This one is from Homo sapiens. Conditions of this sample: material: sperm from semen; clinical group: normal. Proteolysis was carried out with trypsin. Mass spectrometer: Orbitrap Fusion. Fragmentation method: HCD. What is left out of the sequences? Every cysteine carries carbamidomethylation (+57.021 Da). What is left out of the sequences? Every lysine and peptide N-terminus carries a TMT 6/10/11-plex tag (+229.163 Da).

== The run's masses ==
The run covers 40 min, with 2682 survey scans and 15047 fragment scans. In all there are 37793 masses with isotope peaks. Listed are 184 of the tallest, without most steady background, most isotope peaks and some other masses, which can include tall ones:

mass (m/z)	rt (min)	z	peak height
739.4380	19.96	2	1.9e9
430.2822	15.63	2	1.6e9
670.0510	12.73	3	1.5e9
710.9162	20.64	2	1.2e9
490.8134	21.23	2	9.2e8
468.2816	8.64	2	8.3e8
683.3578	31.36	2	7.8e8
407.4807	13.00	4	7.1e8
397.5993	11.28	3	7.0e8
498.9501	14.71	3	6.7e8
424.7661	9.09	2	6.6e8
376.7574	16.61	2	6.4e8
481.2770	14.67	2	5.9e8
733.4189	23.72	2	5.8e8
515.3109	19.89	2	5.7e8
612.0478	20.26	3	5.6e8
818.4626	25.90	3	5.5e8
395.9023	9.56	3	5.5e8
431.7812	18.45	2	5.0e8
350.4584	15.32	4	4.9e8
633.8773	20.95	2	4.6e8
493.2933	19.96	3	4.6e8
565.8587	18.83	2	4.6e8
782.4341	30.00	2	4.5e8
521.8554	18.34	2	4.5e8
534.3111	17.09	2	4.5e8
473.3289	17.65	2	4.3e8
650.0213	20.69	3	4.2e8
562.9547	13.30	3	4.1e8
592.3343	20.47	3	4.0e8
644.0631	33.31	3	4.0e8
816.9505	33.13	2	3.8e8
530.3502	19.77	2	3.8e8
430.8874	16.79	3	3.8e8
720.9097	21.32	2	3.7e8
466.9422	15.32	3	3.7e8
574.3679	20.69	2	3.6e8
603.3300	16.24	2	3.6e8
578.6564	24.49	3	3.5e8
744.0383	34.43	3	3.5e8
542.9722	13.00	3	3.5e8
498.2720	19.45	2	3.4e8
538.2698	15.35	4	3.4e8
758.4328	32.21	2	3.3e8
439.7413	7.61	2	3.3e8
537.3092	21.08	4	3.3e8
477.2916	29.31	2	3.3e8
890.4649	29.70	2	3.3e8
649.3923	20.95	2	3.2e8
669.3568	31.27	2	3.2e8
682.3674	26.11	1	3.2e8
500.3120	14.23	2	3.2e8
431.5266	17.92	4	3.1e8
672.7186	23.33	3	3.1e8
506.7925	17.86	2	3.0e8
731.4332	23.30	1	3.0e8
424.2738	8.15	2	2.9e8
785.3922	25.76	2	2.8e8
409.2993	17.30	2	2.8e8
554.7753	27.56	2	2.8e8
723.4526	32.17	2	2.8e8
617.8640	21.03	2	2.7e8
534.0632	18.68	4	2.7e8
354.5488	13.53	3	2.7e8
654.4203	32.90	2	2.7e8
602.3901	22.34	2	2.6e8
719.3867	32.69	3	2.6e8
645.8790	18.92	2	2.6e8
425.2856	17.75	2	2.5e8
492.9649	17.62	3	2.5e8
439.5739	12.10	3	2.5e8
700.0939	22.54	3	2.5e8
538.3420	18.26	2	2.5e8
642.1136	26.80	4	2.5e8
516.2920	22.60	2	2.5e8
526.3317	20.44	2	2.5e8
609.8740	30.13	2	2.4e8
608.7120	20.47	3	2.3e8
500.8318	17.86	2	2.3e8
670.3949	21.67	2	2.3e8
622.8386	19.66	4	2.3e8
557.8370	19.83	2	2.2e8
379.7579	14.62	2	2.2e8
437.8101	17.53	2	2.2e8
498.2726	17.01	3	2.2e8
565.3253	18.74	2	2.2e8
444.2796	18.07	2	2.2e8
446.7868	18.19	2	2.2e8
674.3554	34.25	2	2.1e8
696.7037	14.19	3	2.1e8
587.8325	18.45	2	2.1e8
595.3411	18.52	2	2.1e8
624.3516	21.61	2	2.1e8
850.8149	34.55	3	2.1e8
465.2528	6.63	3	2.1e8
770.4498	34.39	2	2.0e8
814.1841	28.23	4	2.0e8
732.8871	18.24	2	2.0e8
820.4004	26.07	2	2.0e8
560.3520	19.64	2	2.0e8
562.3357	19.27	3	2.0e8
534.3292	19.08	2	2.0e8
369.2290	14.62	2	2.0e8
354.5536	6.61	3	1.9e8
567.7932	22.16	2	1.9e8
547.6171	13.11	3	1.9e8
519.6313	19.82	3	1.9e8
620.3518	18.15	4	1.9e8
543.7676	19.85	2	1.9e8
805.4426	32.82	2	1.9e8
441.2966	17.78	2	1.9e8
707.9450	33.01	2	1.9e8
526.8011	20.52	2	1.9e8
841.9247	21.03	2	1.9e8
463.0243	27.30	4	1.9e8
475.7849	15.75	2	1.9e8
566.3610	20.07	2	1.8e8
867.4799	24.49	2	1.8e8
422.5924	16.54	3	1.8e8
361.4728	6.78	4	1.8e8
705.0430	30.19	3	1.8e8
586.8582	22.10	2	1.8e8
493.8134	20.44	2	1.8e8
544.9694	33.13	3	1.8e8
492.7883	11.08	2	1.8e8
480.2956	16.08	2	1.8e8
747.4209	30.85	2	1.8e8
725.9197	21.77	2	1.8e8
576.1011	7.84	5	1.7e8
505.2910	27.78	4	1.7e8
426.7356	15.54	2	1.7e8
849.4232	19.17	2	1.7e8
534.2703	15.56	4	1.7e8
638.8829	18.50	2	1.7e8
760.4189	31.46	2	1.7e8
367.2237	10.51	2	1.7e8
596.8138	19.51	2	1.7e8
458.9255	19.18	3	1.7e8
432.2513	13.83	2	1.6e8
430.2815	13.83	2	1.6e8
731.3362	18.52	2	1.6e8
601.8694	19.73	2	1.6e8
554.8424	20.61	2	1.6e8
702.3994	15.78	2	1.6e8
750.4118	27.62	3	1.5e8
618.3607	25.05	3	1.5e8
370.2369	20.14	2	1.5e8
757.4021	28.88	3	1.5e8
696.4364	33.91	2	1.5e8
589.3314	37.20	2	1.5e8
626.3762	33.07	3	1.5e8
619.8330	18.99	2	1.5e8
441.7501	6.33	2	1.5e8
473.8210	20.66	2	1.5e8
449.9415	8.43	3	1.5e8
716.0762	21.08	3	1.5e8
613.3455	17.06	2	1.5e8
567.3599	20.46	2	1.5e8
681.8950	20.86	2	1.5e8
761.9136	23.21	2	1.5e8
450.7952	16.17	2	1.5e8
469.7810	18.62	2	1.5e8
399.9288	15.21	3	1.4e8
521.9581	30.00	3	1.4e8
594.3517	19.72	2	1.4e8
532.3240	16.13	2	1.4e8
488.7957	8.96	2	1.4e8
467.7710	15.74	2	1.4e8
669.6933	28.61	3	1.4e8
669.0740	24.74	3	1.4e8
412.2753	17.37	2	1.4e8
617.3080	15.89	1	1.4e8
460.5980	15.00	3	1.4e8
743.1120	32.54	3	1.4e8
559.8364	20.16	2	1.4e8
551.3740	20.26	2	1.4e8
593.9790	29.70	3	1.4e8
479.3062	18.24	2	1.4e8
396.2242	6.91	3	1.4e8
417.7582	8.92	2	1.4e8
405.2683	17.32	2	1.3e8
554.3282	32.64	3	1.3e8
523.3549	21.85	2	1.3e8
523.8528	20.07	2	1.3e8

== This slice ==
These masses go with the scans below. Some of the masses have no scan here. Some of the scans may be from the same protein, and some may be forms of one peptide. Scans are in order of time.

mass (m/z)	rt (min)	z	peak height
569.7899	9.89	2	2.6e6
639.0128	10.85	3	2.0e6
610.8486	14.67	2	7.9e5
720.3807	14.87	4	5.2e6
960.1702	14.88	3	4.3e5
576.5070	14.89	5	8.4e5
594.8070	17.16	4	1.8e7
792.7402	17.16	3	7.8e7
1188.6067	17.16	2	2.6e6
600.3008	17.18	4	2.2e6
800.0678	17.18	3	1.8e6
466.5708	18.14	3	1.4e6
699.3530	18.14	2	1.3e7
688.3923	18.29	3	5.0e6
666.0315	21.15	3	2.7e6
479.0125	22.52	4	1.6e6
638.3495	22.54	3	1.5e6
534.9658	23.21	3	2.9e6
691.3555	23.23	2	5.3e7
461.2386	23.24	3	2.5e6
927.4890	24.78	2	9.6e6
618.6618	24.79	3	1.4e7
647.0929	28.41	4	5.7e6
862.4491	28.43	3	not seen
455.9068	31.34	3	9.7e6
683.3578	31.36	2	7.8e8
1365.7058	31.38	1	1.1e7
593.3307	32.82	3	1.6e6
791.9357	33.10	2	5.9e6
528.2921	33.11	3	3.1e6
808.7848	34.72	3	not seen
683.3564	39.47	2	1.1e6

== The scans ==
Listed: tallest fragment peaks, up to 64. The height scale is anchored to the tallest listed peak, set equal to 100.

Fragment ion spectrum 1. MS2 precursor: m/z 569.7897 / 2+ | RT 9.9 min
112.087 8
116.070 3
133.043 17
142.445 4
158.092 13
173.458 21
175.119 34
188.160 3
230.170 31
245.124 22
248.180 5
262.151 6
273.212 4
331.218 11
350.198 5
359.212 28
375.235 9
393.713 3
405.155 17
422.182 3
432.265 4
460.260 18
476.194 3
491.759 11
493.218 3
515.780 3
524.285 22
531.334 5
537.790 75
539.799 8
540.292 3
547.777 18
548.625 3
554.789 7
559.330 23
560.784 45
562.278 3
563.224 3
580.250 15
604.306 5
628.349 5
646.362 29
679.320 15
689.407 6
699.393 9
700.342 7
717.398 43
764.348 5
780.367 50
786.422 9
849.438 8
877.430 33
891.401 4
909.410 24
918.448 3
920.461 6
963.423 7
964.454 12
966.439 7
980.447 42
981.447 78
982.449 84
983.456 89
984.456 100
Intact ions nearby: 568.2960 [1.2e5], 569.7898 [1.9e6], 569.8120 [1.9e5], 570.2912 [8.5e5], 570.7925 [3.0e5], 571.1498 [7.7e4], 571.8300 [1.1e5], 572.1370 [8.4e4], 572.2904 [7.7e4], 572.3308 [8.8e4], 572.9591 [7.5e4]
Possible identities:
- ETVSACSR | high, 99%
Fragment matches: 780.367 y7 | 560.784 precursor-H2O++ | 717.398 b5 | 175.119 y1 | 877.430 b6 | 230.170 intact tag | 646.362 b4 | 359.212 b1 | 559.330 b3 | 245.124 y2-NH3 | 460.260 b2 | 133.043 imm(C(cam)) | 405.155 y3-NH3 | 580.250 y5 | 679.320 y6 | 158.092 y1-NH3 | 964.454 b7 | 331.218 a1 | 699.393 b5-H2O | 112.087 imm(R-NH3) | 849.438 a6 | 689.407 a5 | 262.151 y2 | 628.349 b4-H2O | 531.334 a3 | 432.265 a2 | 563.224 y5-NH3 | 493.218 y4 | 476.194 y4-NH3 | 422.182 y3

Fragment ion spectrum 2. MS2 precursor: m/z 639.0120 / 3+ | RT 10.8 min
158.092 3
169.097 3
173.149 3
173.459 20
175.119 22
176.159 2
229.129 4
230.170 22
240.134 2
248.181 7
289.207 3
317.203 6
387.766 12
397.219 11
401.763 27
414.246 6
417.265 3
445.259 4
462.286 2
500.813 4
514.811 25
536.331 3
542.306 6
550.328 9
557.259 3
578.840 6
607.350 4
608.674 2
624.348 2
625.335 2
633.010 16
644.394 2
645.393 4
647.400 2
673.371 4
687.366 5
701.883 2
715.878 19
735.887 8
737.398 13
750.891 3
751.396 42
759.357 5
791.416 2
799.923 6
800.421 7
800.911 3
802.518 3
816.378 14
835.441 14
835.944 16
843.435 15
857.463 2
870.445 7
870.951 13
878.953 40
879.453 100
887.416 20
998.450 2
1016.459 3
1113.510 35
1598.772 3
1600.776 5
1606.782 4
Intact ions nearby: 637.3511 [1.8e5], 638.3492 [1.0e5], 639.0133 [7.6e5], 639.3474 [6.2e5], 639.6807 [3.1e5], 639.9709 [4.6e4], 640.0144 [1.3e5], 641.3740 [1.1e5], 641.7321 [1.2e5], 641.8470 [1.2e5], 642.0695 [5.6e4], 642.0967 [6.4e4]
Possible identities:
- SQKPEAGGCGAPAAR | high, 99%
Fragment matches: 751.396 b11++ | 1113.510 y12 | 401.763 b3++ | 514.811 b5++ | 175.119 y1 | 230.170 intact tag | 887.416 y10 | 715.878 b10++ | 835.944 b13++ M+1 | 633.010 precursor-H2O+++ | 835.441 b13++ | 816.378 y9 | 870.951 b14++ | 397.219 y4-NH3 | 550.328 b6++ | 735.887 y13++ | 800.421 b12++ M+1 | 414.246 y4 | 578.840 b7++ | 799.923 b12++ | 542.306 y6 | 317.203 b1 | 759.357 y8 | 687.366 b9++ | 445.259 b2 | 607.350 b8++ | 229.129 y2-NH3 | 557.259 y12++ | 1016.459 y11 | 417.265 a2 | 169.097 AP internal | 158.092 y1-NH3 | 802.518 b3 | 289.207 a1 | 791.416 b12-NH3++ | 240.134 APA internal | 998.450 y11-H2O

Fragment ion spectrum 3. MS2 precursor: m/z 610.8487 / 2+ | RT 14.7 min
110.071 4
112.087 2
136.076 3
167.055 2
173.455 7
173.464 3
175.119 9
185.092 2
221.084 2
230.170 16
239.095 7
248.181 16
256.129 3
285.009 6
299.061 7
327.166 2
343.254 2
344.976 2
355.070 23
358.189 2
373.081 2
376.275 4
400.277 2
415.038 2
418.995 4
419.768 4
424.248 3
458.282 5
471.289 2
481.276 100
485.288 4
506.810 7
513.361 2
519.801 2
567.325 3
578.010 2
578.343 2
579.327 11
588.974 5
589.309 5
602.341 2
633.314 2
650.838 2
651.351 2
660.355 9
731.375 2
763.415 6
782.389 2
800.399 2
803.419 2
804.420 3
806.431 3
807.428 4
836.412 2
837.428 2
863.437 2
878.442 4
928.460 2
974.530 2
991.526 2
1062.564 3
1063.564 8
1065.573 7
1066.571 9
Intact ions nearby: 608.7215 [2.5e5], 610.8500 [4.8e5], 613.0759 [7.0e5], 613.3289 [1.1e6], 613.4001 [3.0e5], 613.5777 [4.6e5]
Possible identities:
- IDGSENK | fairly high, 90%
Fragment matches: 230.170 intact tag | 763.415 y5 | 458.282 b2 | 376.275 y1 | 878.442 y6 | 343.254 b1 | 602.341 b4 | 731.375 b5

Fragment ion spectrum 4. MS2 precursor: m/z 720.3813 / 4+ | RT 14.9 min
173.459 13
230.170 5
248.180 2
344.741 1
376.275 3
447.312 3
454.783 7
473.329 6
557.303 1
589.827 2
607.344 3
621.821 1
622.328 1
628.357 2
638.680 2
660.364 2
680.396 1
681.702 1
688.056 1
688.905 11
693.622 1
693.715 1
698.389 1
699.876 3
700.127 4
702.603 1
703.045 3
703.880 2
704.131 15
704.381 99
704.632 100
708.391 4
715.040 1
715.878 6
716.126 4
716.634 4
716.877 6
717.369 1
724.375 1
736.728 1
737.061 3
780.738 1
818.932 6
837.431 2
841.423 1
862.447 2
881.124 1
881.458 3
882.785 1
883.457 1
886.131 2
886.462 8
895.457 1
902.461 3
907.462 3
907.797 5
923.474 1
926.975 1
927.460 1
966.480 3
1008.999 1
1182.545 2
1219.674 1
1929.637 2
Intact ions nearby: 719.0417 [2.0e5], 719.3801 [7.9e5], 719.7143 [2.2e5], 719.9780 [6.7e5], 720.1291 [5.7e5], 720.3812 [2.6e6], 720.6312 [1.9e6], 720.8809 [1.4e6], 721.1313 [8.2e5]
Possible identities:
- EKM[Oxidation]YSEPKSEEETCAK | fairly high, 90%
Fragment matches: 704.632 precursor-CH4SO++++ M+1 | 704.381 precursor-CH4SO++++ | 818.932 y10++ | 715.878 precursor-H2O++++ | 230.170 intact tag | 708.391 y4 | 716.126 precursor-NH3++++ | 966.480 y6 | 607.344 y3 | 447.312 y2 | 376.275 y1 | 837.431 y5 | 1182.545 y8 | 883.457 y11++ | 724.375 b12+++ | 926.975 y12++ | 622.328 b6++ M+1 | 557.303 b5++ | 621.821 b6++

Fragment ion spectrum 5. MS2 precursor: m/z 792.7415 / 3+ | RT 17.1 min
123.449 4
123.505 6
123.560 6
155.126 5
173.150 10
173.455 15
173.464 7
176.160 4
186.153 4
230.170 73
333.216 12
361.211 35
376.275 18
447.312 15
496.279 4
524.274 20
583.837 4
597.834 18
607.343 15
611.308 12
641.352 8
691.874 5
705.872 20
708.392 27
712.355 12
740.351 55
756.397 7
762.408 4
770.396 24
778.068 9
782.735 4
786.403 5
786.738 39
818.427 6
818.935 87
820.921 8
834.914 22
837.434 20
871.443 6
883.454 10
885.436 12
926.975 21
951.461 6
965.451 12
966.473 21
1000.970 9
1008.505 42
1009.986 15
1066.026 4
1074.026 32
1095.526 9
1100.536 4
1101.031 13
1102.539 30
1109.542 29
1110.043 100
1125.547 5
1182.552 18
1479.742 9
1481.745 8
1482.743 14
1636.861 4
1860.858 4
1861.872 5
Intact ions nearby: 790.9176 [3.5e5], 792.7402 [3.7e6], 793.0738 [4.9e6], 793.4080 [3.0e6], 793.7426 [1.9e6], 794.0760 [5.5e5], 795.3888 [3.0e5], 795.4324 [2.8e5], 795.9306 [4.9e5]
Relative to scan 4, this peptide measures about 502.29 Da lighter. Shared peaks include that scan's y3, y4, y5, y6, y8, y10++, y11++ and y12++.
Possible identities:
- MYSEPKSEEETCAK | high, 99%
Fragment matches: 818.935 y10++ | 230.170 intact tag | 740.351 b4 | 1008.505 y13++ | 786.738 precursor-H2O+++ | 361.211 b1 | 708.392 y4 | 770.396 b9++ | 834.914 b10++ | 966.473 y6 | 926.975 y12++ | 837.434 y5 | 524.274 b2 | 705.872 b8++ | 597.834 b6++ | 376.275 y1 | 1182.552 y8 | 607.343 y3 | 447.312 y2 | 333.216 a1 | 885.436 b11++ | 712.355 a4 | 611.308 b3 | 965.451 b12++ | 883.454 y11++ | 1095.526 y7 | 1000.970 b13++ | 641.352 b7++ | 496.279 a2 | 1636.861 y10

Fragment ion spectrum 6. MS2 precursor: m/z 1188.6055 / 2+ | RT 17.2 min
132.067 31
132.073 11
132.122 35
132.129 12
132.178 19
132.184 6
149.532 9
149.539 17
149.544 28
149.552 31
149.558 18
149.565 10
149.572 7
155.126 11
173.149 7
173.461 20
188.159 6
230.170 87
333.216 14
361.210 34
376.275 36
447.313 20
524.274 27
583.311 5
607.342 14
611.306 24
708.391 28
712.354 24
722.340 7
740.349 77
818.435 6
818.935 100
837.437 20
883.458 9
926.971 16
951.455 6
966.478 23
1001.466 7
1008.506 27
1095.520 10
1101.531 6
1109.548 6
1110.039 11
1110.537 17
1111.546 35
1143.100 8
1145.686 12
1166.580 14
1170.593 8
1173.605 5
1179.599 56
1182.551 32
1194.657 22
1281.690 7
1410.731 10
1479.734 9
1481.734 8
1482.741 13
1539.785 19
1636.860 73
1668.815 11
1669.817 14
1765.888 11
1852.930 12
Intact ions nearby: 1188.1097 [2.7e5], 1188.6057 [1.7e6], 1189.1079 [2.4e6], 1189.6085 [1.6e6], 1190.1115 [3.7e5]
Same neutral mass as scan 5, at another charge and at about the same time. Shared peaks include that scan's y6, y7, y8, y10, y10++, y11++, y12++ and y13++.
Possible identities:
- MYSEPKSEEETCAK | high, 99%
Fragment matches: 818.935 y10++ | 230.170 intact tag | 740.349 b4 | 1636.860 y10 | 1179.599 precursor-H2O++ | 376.275 y1 | 361.210 b1 | 1182.551 y8 | 708.391 y4 | 524.274 b2 | 1008.506 y13++ | 611.306 b3 | 712.354 a4 | 966.478 y6 | 1194.657 b6 | 837.437 y5 | 447.313 y2 | 1539.785 b9 | 926.971 y12++ | 607.342 y3 | 1669.817 b10 M+1 | 333.216 a1 | 1852.930 y12 | 1668.815 b10 | 1765.888 y11 | 1410.731 b8 | 1095.520 y7 | 883.458 y11++ | 722.340 b4-H2O | 1281.690 b7 | 583.311 a3

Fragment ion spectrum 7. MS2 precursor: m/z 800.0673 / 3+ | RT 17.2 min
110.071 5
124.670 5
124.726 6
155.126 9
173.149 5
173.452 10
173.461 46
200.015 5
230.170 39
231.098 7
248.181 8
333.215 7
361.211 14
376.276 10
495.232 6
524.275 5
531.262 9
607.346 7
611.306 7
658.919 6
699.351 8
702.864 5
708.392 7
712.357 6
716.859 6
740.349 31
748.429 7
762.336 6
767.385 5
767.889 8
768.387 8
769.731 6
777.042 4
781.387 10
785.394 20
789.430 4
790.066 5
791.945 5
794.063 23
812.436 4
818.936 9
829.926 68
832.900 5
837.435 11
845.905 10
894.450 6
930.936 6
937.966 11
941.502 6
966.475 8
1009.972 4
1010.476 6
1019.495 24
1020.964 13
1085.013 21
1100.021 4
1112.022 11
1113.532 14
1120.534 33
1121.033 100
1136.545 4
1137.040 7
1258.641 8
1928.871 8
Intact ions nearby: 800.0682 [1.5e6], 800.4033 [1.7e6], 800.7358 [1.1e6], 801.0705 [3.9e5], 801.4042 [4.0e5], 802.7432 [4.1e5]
Compared with scan 5, the neutral mass is about 21.98 Da heavier. Recurring here: scan 5's b2, b3, b4, y1, y3, y4, y5 and y6. Moved by the same mass, divided by the ion's charge: scan 5's b8++ to 716.859, b9++ to 781.387, b10++ to 845.905, y10++ to 829.926, y11++ to 894.450.
Possible identities:
- MYSEPKSEEETCAK + a sodium ion in place of a proton (+21.982 Da) (site open) | fairly high, 90%
Fragment matches: 829.926 y10++ | 230.170 intact tag | 740.349 b4 | 1019.495 y13++ | 794.063 precursor-H2O+++ | 361.211 b1 | 837.435 y5 | 937.966 y12++ | 845.905 b10++ | 376.276 y1 | 781.387 b9++ | 966.475 y6 | 333.215 a1 | 708.392 y4 | 607.346 y3 | 611.306 b3 | 712.357 a4 | 716.859 b8++ | 894.450 y11++ | 524.275 b2

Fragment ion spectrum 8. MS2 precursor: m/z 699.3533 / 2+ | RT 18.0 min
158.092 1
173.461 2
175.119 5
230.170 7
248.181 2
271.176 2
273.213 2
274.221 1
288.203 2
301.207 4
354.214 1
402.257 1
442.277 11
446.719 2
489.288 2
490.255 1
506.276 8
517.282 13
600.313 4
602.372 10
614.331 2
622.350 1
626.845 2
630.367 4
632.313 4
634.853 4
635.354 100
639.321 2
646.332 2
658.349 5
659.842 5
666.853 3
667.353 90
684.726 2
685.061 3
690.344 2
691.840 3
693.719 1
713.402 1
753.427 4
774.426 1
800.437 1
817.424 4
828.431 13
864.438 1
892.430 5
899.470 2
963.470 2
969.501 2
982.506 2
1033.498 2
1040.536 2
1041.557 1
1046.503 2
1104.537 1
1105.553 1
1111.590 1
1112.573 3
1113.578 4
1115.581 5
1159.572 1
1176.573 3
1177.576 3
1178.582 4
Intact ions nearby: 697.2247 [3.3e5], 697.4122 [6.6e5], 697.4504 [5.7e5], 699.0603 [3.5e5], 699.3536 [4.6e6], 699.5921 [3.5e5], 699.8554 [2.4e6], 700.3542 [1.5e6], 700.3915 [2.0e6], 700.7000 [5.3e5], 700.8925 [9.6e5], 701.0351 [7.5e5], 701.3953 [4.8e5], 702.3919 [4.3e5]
Possible identities:
- ATDIM[Oxidation]DAM[Oxidation]LR | fairly high, 90%
Fragment matches: 667.353 precursor-CH4SO++ | 828.431 b6-CH4SO | 517.282 b3 | 442.277 y4-CH4SO | 602.372 a4 | 506.276 y4 | 230.170 intact tag | 175.119 y1 | 892.430 b6 | 301.207 b1 | 630.367 b4 | 817.424 y7-CH4SO | 899.470 b7-CH4SO | 1033.498 y9-CH4SO | 489.288 a3 | 273.213 a1 | 963.470 b7 | 271.176 y2-NH3 | 690.344 precursor-H2O++ | 1046.503 b8-CH4SO | 288.203 y2 | 864.438 a6 | 402.257 b2 | 713.402 b5-CH4SO | 158.092 y1-NH3

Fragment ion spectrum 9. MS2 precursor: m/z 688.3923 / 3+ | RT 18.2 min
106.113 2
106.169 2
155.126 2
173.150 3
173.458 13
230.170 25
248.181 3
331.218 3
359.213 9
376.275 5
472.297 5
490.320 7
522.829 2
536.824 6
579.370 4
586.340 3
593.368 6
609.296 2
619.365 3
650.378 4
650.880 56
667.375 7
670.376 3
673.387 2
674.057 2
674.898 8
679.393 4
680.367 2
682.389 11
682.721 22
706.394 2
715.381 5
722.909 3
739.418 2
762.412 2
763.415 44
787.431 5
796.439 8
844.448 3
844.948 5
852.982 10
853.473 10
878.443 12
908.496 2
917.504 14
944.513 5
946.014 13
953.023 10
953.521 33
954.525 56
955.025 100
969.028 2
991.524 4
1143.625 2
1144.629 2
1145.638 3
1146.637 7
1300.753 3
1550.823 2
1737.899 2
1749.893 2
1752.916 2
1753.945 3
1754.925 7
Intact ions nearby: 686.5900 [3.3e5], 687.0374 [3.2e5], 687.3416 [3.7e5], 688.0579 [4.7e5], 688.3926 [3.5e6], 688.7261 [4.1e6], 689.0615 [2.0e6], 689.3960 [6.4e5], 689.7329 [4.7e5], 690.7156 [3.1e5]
Compared with scan 3, this peptide measures about 842.47 Da heavier. Shared peaks include scan 3's y1, y5 and y6. Shifted by that mass: that scan's b2 to 1300.753 (b7 here).
Possible identities:
- EINEKIDGSENK | high, 99%
Fragment matches: 650.880 b7++ | 763.415 y5 | 230.170 intact tag | 682.721 precursor-NH3+++ | 878.443 y6 | 682.389 precursor-H2O+++ | 852.982 y11++ | 359.213 b1 | 674.898 y8++ | 796.439 y10++ | 490.320 y2 | 536.824 b5++ | 593.368 b6++ | 715.381 b4 | 472.297 b2 | 787.431 b10++ | 844.948 b11++ M+1 | 376.275 y1 | 991.524 y7 | 679.393 b8++ | 844.448 b11++ | 722.909 b9++ | 331.218 a1 | 586.340 b3 | 619.365 y3 | 1300.753 b7 | 706.394 y4 | 739.418 y9++

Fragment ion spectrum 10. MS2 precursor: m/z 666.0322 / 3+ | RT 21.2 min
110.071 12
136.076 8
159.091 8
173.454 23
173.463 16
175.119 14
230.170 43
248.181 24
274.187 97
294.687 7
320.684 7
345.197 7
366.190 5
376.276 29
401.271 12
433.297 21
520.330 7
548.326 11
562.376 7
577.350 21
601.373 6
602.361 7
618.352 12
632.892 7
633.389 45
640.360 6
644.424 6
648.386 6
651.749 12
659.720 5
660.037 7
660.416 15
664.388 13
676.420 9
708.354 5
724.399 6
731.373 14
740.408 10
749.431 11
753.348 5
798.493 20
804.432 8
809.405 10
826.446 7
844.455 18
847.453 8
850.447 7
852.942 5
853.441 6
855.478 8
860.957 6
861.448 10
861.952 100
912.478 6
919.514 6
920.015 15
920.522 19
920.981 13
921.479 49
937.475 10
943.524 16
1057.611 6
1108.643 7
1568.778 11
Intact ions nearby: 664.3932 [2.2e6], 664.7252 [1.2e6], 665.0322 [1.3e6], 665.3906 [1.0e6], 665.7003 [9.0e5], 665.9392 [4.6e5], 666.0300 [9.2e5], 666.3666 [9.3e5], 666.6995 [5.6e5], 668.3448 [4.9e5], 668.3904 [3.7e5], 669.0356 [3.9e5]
Possible identities:
- DLEKSTAEFQDVR | fairly high, 95%
Fragment matches: 861.952 b11++ | 274.187 y2 | 230.170 intact tag | 175.119 y1 | 740.408 b9++ | 804.432 b10++ | 345.197 b1 | 826.446 y12++ | 853.441 b11-NH3++ | 852.942 b11-H2O++

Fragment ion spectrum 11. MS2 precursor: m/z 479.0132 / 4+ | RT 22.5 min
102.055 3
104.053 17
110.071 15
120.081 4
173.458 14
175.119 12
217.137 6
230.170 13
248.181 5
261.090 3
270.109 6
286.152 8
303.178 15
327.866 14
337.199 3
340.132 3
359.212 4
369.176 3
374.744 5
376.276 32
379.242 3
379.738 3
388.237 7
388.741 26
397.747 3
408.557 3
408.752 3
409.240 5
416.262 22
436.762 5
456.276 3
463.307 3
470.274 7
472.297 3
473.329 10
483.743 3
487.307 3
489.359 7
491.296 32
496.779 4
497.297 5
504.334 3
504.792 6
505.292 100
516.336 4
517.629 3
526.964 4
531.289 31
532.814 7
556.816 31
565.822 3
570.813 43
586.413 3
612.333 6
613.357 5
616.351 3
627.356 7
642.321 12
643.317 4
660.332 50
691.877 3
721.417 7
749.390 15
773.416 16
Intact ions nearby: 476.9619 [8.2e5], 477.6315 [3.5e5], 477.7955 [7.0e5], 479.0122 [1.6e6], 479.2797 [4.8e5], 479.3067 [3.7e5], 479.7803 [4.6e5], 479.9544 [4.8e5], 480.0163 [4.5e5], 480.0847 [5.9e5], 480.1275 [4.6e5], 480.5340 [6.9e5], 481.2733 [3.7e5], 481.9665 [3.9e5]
Possible identities:
- ELFRPHMIEDIQR | high, 99%
Fragment matches: 505.292 b6++ | 660.332 y5 | 570.813 b7++ | 531.289 y4 | 416.262 y3 | 104.053 imm(M) | 773.416 y6 | 110.071 imm(H) | 749.390 b10++ | 303.178 y2 | 230.170 intact tag | 175.119 y1 | 642.321 y5-H2O | 286.152 y2-NH3 | 388.237 b4++ | 627.356 b8++ | 436.762 b5++ | 496.779 b6-NH3++ | 359.212 b1 | 120.081 imm(F) | 337.199 b6+++ | 102.055 imm(E) | 472.297 b2 | 691.877 b9++

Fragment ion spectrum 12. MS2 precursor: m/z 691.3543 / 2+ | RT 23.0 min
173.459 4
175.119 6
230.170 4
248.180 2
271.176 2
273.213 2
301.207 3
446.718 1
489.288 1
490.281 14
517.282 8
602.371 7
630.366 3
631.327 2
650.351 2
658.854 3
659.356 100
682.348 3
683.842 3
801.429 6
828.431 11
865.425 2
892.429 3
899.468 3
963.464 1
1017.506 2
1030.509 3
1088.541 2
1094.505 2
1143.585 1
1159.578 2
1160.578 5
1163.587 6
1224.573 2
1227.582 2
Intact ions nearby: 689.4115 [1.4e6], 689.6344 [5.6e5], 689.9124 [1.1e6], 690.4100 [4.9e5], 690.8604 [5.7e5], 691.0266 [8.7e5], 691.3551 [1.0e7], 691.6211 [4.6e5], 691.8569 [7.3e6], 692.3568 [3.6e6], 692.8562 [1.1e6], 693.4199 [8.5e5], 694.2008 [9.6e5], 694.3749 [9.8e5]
Against scan 8, the neutral mass is about 16.00 Da lighter. Recurring here: scan 8's b1, b3, b4, b6, b7 and y1. Shifted by that mass: that scan's y4 to 490.281.
Possible identities:
- ATDIM[Oxidation]DAMLR | high, 99%
Fragment matches: 659.356 precursor-CH4SO++ | 490.281 y4 | 828.431 b6-CH4SO | 517.282 b3 | 602.371 a4 | 175.119 y1 | 801.429 y7-CH4SO | 230.170 intact tag | 892.429 b6 | 630.366 b4 | 1030.509 b8-CH4SO | 682.348 precursor-H2O++ | 899.468 b7-CH4SO | 301.207 b1 | 1017.506 y9-CH4SO | 271.176 y2-NH3 | 273.213 a1 | 865.425 y7 | 1094.505 b8 | 963.464 b7 | 1143.585 b9-CH4SO | 489.288 a3

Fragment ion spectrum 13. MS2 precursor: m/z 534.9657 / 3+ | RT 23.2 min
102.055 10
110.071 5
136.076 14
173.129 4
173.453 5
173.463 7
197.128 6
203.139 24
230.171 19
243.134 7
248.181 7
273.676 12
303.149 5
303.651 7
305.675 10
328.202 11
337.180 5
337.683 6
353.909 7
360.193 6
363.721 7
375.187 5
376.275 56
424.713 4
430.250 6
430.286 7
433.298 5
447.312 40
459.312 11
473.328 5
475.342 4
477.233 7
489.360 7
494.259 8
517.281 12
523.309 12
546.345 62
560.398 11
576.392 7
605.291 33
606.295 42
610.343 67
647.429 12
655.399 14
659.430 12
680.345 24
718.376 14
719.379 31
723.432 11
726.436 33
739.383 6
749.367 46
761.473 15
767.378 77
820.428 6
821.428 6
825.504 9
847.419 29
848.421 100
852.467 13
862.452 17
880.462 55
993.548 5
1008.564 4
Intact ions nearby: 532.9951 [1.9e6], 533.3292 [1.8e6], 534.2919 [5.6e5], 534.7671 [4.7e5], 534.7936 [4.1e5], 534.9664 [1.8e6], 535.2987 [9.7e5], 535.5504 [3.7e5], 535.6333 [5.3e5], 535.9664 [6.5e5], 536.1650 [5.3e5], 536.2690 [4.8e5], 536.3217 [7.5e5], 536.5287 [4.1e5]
Possible identities:
- AESYSLISM[Oxidation]K | high, 99%
Fragment matches: 767.378 b5 | 610.343 y3 | 546.345 y3-CH4SO | 376.275 y1 | 880.462 b6 | 749.367 b5-H2O | 680.345 b4 | 230.171 intact tag | 862.452 b6-H2O | 136.076 imm(Y) | 852.467 a6 | 659.430 y4-CH4SO | 517.281 b3 | 273.676 y3-CH4SO++ | 523.309 y2 | 459.312 y2-CH4SO | 723.432 y4 | 102.055 imm(E) | 305.675 y3++ | 430.250 b2 | 739.383 a5 | 993.548 b7

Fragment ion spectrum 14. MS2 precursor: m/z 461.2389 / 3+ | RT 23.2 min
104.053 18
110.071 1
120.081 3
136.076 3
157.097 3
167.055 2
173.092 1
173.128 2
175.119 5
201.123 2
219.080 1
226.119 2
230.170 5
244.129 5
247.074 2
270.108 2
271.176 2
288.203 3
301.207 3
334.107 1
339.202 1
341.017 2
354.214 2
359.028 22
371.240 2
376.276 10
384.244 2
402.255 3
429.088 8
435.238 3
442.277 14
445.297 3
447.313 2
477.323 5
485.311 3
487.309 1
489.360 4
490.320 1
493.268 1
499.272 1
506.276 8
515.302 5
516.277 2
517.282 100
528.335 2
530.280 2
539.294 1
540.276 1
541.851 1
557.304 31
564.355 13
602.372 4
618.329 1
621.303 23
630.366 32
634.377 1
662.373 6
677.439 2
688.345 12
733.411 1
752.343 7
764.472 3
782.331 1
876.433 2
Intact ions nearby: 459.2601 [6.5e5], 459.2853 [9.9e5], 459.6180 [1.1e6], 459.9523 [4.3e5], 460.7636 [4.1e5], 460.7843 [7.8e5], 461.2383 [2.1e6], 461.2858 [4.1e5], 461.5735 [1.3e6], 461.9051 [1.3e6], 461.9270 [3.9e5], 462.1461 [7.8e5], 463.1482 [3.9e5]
The same neutral mass as scan 12, in a different charge state and at about the same time. A modification may sit on another residue here, which would move the fragments between the two sites. The peaks in common include scan 12's b1, b3, b4 and y1.
Possible identities:
- ATDIMDAM[Oxidation]LR | high, 99%
Fragment matches: 517.282 b3 | 630.366 b4 | 557.304 y5-CH4SO | 621.303 y5 | 104.053 imm(M) | 442.277 y4-CH4SO | 688.345 y6-CH4SO | 506.276 y4 | 752.343 y6 | 175.119 y1 | 230.170 intact tag | 602.372 a4 | 402.255 b2 | 435.238 y3 | 288.203 y2 | 301.207 b1 | 371.240 y3-CH4SO | 247.074 MD internal | 876.433 b6 | 384.244 b2-H2O | 271.176 y2-NH3 | 334.107 DAM[Oxidation] internal | 219.080 AM[Oxidation] internal | 499.272 b3-H2O

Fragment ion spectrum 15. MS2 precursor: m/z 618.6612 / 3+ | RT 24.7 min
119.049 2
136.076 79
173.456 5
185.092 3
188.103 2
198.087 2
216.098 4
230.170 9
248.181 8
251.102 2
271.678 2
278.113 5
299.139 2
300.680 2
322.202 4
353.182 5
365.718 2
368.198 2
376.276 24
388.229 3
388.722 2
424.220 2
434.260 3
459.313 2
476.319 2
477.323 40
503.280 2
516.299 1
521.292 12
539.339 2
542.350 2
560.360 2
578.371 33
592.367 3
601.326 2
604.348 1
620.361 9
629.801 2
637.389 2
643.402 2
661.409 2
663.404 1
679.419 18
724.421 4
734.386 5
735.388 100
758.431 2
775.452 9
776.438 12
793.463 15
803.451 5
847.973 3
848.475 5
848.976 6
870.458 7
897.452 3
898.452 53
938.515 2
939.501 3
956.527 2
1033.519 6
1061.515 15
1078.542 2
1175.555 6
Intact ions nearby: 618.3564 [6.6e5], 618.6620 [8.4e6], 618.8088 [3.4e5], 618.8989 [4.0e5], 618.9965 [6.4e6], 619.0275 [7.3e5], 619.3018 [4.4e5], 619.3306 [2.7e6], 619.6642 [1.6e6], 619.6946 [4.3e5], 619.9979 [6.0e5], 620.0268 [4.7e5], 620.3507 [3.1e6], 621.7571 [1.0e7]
Possible identities:
- GFSVDYYNTTTK | high, 99%
Fragment matches: 735.388 b5 | 136.076 imm(Y) | 898.452 b6 | 477.323 y2 | 578.371 y3 | 376.276 y1 | 679.419 y4 | 1061.515 b7 | 793.463 y5 | 776.438 y5-NH3 | 521.292 b3 | 620.361 b4 | 230.170 intact tag | 775.452 y5-H2O | 870.458 a6 | 1175.555 b8 | 1033.519 a7 | 278.113 YN internal | 216.098 NT internal | 434.260 b2 | 939.501 y6-NH3 | 592.367 a4 | 388.229 y5-H2O++ | 198.087 NT-H2O internal | 661.409 y4-H2O | 956.527 y6 | 503.280 b3-H2O | 188.103 NT-CO internal | 560.360 y3-H2O | 388.722 y5-NH3++ | 938.515 y6-H2O | 459.313 y2-H2O

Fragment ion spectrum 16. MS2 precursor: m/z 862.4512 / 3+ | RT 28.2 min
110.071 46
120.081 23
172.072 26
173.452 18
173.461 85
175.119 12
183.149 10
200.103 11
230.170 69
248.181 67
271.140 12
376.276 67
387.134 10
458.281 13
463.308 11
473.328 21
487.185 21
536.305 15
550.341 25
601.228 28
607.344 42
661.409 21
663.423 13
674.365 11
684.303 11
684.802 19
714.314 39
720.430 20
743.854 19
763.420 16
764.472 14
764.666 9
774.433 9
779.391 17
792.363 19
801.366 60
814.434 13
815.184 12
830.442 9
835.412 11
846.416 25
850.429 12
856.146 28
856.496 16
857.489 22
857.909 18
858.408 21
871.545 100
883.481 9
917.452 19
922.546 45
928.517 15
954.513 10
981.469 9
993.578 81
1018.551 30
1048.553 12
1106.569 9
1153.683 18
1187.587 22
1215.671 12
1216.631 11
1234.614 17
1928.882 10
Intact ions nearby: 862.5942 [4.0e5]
Possible identities:
- DVAFTVGEGEDHDIPIGIDK | fairly high, 90%
Fragment matches: 871.545 y6 | 230.170 intact tag | 376.276 y1 | 801.366 b13++ | 110.071 imm(H) | 120.081 imm(F) | 661.409 y4 | 858.408 b14++ M+1 | 792.363 b13-H2O++ | 743.854 b12++ | 857.909 b14++ | 1234.614 b10 | 763.420 b5 | 1048.553 b8

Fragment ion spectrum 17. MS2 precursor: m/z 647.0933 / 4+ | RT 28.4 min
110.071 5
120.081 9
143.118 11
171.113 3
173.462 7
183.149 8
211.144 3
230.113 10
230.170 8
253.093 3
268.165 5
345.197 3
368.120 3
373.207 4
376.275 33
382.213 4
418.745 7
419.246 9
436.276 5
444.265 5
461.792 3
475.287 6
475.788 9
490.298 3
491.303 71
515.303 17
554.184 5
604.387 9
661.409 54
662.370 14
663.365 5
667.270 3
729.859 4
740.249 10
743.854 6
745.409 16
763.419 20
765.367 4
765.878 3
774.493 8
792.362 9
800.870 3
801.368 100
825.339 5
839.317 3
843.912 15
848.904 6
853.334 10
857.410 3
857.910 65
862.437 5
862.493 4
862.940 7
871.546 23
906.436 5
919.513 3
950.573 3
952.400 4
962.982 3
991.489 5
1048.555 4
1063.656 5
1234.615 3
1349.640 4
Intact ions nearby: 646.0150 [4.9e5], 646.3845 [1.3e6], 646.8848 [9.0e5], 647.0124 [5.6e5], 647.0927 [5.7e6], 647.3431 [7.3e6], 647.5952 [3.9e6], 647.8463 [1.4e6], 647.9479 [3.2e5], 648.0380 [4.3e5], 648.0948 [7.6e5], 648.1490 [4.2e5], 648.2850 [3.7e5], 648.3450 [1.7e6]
Same neutral mass as scan 16, at another charge and at about the same time. Shared peaks include that scan's b8, b10, b12++, b13++, b14++, y1, y4 and y6.
Possible identities:
- DVAFTVGEGEDHDIPIGIDK | high, 99%
Fragment matches: 801.368 b13++ | 491.303 y2 | 857.910 b14++ | 661.409 y4 | 376.275 y1 | 871.546 y6 | 763.419 b5 | 515.303 b3 | 745.409 b5-H2O | 662.370 b4 | 143.118 VA-CO internal | 604.387 y3 | 792.362 b13-H2O++ | 120.081 imm(F) | 183.149 IP-CO internal | 230.170 intact tag | 774.493 y5 | 862.940 y14++ M+1 | 848.904 b14-H2O++ | 743.854 b12++ | 268.165 PIG internal | 991.489 b17++ | 110.071 imm(H) | 436.276 y6++ | 444.265 b2 | 862.437 y14++ | 906.436 b15++ | 1349.640 b11 | 862.493 b6 | 1048.555 b8 | 253.093 DH internal | 211.144 IP internal | 919.513 b7 | 171.113 VA internal | 368.120 DHD internal | 345.197 b1 | 962.982 b16++ | 1234.615 b10

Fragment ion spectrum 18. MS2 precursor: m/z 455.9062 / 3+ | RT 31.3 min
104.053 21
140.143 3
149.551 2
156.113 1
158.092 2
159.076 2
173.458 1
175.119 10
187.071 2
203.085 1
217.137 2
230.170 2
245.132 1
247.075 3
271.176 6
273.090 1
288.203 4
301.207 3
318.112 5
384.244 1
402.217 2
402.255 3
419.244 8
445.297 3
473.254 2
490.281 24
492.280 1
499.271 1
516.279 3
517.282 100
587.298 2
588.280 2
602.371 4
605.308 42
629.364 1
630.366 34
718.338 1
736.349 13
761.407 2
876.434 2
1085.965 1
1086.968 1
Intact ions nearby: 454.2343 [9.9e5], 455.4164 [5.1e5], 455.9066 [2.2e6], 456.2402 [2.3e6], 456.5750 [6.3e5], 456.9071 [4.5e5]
Compared with scan 12, this peptide measures about 16.00 Da lighter. The peaks in common include that scan's b1, b3, b4, y1 and y4. Shifted by that mass: scan 12's b6 to 876.434.
Possible identities:
- ATDIMDAMLR | high, 99%
Fragment matches: 517.282 b3 | 605.308 y5 | 630.366 b4 | 490.281 y4 | 104.053 imm(M) | 736.349 y6 | 175.119 y1 | 419.244 y3 | 271.176 y2-NH3 | 318.112 MDA internal | 288.203 y2 | 602.371 a4 | 402.255 b2 | 247.075 MD internal | 301.207 b1 | 876.434 b6 | 217.137 IM-CO internal | 587.298 y5-H2O | 402.217 y3-NH3 | 230.170 intact tag | 158.092 y1-NH3 | 159.076 DA-CO internal | 588.280 y5-NH3 | 187.071 DA internal | 473.254 y4-NH3 | 761.407 b5 | 718.338 y6-H2O | 384.244 b2-H2O | 203.085 AM internal | 499.271 b3-H2O | 245.132 IM internal

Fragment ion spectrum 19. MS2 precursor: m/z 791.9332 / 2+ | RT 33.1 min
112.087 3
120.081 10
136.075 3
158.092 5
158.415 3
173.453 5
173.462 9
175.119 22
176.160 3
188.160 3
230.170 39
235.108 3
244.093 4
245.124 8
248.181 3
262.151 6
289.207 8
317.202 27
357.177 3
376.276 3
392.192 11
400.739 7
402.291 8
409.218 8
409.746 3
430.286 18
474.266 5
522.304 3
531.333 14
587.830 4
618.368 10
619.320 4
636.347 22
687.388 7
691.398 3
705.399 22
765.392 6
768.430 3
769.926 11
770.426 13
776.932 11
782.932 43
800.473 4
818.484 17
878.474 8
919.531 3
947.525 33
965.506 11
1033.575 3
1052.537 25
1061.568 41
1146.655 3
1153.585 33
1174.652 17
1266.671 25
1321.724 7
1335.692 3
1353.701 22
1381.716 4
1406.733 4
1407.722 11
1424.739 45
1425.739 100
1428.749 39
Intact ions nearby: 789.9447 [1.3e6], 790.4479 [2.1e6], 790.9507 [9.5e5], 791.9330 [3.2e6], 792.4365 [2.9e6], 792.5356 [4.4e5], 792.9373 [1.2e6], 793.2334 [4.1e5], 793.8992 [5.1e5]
Possible identities:
- SLTSSLENIFSR | high, 99%
Fragment matches: 782.932 precursor-H2O++ | 1061.568 b8 | 230.170 intact tag | 947.525 b7 | 1153.585 y10 | 317.202 b1 | 1266.671 y11 | 1052.537 y9 | 175.119 y1 | 705.399 b5 | 636.347 y5 | 430.286 b2 | 1174.652 b9 | 818.484 b6 | 531.333 b3 | 965.506 y8 | 392.192 y3-NH3 | 618.368 b4 | 120.081 imm(F) | 402.291 a2 | 409.218 y3 | 878.474 y7 | 289.207 a1 | 245.124 y2-NH3 | 687.388 b5-H2O | 1321.724 b10 | 262.151 y2 | 765.392 y6 | 158.092 y1-NH3 | 800.473 b6-H2O | 244.093 EN internal | 619.320 y5-NH3 | 522.304 y4 | 1033.575 a8 | 357.177 LEN internal | 919.531 a7 | 1146.655 a9 | 235.108 FS internal | 112.087 imm(R-NH3)

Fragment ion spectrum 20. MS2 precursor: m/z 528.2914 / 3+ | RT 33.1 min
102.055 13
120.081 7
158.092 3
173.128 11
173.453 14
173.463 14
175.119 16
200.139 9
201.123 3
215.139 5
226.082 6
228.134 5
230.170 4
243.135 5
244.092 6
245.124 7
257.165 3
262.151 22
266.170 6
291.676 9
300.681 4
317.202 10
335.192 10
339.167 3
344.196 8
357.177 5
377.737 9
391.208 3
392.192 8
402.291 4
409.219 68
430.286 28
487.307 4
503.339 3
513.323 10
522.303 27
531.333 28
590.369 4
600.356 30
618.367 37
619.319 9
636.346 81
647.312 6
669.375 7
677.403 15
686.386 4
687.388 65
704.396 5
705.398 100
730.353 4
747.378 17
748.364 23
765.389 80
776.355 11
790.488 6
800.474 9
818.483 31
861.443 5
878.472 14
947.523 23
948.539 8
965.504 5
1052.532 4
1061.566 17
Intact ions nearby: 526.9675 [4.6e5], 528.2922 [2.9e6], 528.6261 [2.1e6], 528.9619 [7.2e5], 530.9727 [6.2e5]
The same neutral mass as scan 19, in a different charge state and at about the same time. The peaks in common include that scan's y2, y3, y4, y5, y6, y7, y8 and y9.
Possible identities:
- SLTSSLENIFSR | high, 99%
Fragment matches: 705.398 b5 | 636.346 y5 | 765.389 y6 | 409.219 y3 | 687.388 b5-H2O | 618.367 b4 | 818.483 b6 | 600.356 b4-H2O | 430.286 b2 | 531.333 b3 | 522.303 y4 | 947.523 b7 | 748.364 y6-NH3 | 262.151 y2 | 747.378 y6-H2O | 1061.566 b8 | 175.119 y1 | 677.403 a5 | 878.472 y7 | 102.055 imm(E) | 173.128 SL-CO internal | 513.323 b3-H2O | 317.202 b1 | 800.474 b6-H2O | 619.319 y5-NH3 | 200.139 NI-CO internal | 392.192 y3-NH3 | 120.081 imm(F) | 245.124 y2-NH3 | 790.488 a6 | 244.092 EN internal | 226.082 EN-H2O internal | 965.504 y8 | 861.443 y7-NH3 | 357.177 LEN internal | 228.134 NI internal | 215.139 LT internal | 243.135 LE internal | 590.369 a4 | 1052.532 y9 | 402.291 a2 | 230.170 intact tag | 158.092 y1-NH3 | 503.339 a3 | 201.123 SL internal | 391.208 y3-H2O | 339.167 LEN-H2O internal

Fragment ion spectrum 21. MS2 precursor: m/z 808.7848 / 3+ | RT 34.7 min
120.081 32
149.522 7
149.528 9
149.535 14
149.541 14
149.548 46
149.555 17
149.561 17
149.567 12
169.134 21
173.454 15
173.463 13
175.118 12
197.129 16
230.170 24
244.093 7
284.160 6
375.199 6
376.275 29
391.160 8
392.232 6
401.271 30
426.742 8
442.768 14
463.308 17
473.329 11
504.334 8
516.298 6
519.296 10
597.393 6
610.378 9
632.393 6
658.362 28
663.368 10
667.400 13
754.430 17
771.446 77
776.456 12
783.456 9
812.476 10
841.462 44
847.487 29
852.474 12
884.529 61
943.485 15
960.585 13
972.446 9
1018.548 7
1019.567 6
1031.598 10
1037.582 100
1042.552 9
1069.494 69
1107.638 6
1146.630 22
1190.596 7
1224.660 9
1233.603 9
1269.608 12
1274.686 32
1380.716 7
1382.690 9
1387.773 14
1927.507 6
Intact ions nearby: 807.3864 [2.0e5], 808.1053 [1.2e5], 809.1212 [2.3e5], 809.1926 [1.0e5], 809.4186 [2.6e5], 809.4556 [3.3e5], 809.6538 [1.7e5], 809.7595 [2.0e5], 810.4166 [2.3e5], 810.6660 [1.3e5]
Possible identities:
- EEGLILFDQIPVSSGFSK | high, 99%
Fragment matches: 1037.582 y8 | 771.446 b5 | 884.529 b6 | 841.462 y6 | 120.081 imm(F) | 1274.686 b9 | 376.275 y1 | 658.362 b4 | 230.170 intact tag | 1146.630 b8 | 169.134 PV-CO internal | 463.308 y2 | 754.430 y5 | 197.129 PV internal | 1387.773 b10 | 667.400 y4 | 519.296 y8++ | 1031.598 b7 | 610.378 y3 | 391.160 FDQ internal | 244.093 DQ internal | 1019.567 y8-H2O | 284.160 PVS internal

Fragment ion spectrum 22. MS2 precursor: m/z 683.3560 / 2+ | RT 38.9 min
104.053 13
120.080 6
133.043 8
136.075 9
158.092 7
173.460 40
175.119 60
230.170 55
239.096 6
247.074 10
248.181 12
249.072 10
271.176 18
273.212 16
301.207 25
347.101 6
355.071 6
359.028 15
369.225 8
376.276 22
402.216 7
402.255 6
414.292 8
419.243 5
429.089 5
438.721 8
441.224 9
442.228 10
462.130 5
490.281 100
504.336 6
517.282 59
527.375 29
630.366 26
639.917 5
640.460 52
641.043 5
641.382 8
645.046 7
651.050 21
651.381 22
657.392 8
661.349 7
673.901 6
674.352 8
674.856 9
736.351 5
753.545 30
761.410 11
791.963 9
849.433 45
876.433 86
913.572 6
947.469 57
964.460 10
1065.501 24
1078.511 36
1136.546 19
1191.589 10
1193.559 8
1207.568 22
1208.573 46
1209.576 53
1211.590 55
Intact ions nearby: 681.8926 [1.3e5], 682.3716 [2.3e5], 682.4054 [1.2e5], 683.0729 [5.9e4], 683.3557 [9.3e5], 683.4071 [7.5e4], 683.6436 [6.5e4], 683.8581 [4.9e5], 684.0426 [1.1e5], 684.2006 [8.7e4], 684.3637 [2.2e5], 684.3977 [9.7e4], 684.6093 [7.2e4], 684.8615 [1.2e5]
Same neutral mass as scan 18, at another charge, but 8 min later. Recurring here: that scan's b3, b4, b5, b6, y1, y3, y4 and y6.
Possible identities:
- ATDIMDAMLR | high, 99%
Fragment matches: 490.281 y4 | 876.433 b6 | 175.119 y1 | 517.282 b3 | 947.469 b7 | 230.170 intact tag | 849.433 y7 | 1078.511 b8 | 630.366 b4 | 301.207 b1 | 1065.501 y9 | 271.176 y2-NH3 | 273.212 a1 | 104.053 imm(M) | 761.410 b5 | 964.460 y8 | 1191.589 b9 | 247.074 MD internal | 674.856 precursor-H2O++ M+1 | 674.352 precursor-H2O++ | 402.216 y3-NH3 | 158.092 y1-NH3 | 402.255 b2 | 736.351 y6 | 419.243 y3

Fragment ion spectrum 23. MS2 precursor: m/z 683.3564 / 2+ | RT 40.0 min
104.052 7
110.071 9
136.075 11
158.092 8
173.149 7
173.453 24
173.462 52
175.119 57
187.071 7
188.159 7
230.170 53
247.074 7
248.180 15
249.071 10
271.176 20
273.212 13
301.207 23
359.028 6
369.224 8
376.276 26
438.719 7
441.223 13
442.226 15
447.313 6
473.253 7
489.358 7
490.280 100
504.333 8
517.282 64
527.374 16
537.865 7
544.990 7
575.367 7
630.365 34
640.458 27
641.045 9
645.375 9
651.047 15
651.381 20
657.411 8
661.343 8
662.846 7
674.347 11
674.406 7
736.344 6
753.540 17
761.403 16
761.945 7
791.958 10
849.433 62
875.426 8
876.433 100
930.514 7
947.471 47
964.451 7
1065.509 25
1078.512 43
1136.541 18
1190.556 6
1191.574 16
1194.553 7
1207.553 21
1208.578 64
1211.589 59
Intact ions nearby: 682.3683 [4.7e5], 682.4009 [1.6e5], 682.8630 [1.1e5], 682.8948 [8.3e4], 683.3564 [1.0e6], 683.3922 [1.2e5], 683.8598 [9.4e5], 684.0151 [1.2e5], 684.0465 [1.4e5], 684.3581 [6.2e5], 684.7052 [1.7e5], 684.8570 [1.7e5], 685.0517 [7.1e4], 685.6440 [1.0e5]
The same precursor as scan 22. Shared peaks include that scan's b7, b8, y1, y4, y6, y7, y8 and y9.
Possible identities:
- ATDIMDAMLR | high, 99%
Fragment matches: 490.280 y4 | 876.433 b6 | 517.282 b3 | 849.433 y7 | 175.119 y1 | 230.170 intact tag | 947.471 b7 | 1078.512 b8 | 630.365 b4 | 1065.509 y9 | 301.207 b1 | 271.176 y2-NH3 | 761.403 b5 | 273.212 a1 | 674.347 precursor-H2O++ | 158.092 y1-NH3 | 964.451 y8 | 473.253 y4-NH3 | 104.052 imm(M) | 247.074 MD internal | 187.071 DA internal | 736.344 y6

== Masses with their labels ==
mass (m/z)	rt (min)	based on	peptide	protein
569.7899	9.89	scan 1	ETVSACSR	AKAP3
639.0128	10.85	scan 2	SQKPEAGGCGAPAAR	TBC1D4
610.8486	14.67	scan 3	IDGSENK	AKAP3
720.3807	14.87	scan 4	EKM[Oxidation]YSEPKSEEETCAK	AKAP3
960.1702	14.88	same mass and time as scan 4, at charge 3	EKM[Oxidation]YSEPKSEEETCAK	AKAP3
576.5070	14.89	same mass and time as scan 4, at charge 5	EKM[Oxidation]YSEPKSEEETCAK	AKAP3
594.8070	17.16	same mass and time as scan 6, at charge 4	MYSEPKSEEETCAK	AKAP3
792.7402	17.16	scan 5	MYSEPKSEEETCAK	AKAP3
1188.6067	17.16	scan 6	MYSEPKSEEETCAK	AKAP3
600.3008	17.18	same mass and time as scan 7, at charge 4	MYSEPKSEEETCAK with a sodium ion in place of a proton (+21.982 Da); the site is not settled	AKAP3
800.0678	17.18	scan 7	MYSEPKSEEETCAK plus a sodium ion in place of a proton (+21.982 Da), site not determined	AKAP3
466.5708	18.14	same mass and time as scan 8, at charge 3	ATDIM[Oxidation]DAM[Oxidation]LR	AKAP3
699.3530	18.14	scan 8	ATDIM[Oxidation]DAM[Oxidation]LR	AKAP3
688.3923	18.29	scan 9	EINEKIDGSENK	AKAP3
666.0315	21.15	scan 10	DLEKSTAEFQDVR	AKAP3
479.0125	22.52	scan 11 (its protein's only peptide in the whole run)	ELFRPHMIEDIQR	CASP9 (rests on one peptide)
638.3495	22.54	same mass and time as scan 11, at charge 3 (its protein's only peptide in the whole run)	ELFRPHMIEDIQR	CASP9 (rests on one peptide)
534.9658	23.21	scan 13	AESYSLISM[Oxidation]K	AKAP3
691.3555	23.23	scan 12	ATDIM[Oxidation]DAMLR	AKAP3
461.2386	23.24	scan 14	ATDIMDAM[Oxidation]LR	AKAP3
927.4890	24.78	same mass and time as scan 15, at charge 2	GFSVDYYNTTTK	AKAP3
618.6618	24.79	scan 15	GFSVDYYNTTTK	AKAP3
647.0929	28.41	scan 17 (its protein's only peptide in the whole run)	DVAFTVGEGEDHDIPIGIDK	FKBP5 (rests on one peptide)
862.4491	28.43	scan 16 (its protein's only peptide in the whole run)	DVAFTVGEGEDHDIPIGIDK	FKBP5 (rests on one peptide)
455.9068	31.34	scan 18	ATDIMDAMLR	AKAP3
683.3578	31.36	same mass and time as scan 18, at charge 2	ATDIMDAMLR	AKAP3
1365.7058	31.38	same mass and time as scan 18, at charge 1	ATDIMDAMLR	AKAP3
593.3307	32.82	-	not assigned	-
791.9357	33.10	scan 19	SLTSSLENIFSR	TBC1D4
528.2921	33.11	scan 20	SLTSSLENIFSR	TBC1D4
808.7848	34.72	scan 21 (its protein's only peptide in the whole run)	EEGLILFDQIPVSSGFSK	MUC5B (rests on one peptide)
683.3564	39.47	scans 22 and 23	ATDIMDAMLR	AKAP3

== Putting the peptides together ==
- Scans 1, 3, 4, 5, 6, 7, 8, 9, 10, 12, 13, 14, 15, 18, 22 and 23: 9 peptides of A-kinase anchor protein 3 (AKAP3, O75969). These scans cover residues 48-60, 80-91, 142-153, 181-188, 370-379, 401-410 and 432-447 of its 853 residues.
- Scans 2, 19 and 20: 2 peptides of TBC1 domain family member 4 (TBC1D4, O60343). These scans cover residues 66-80 and 566-577 of its 1298 residues.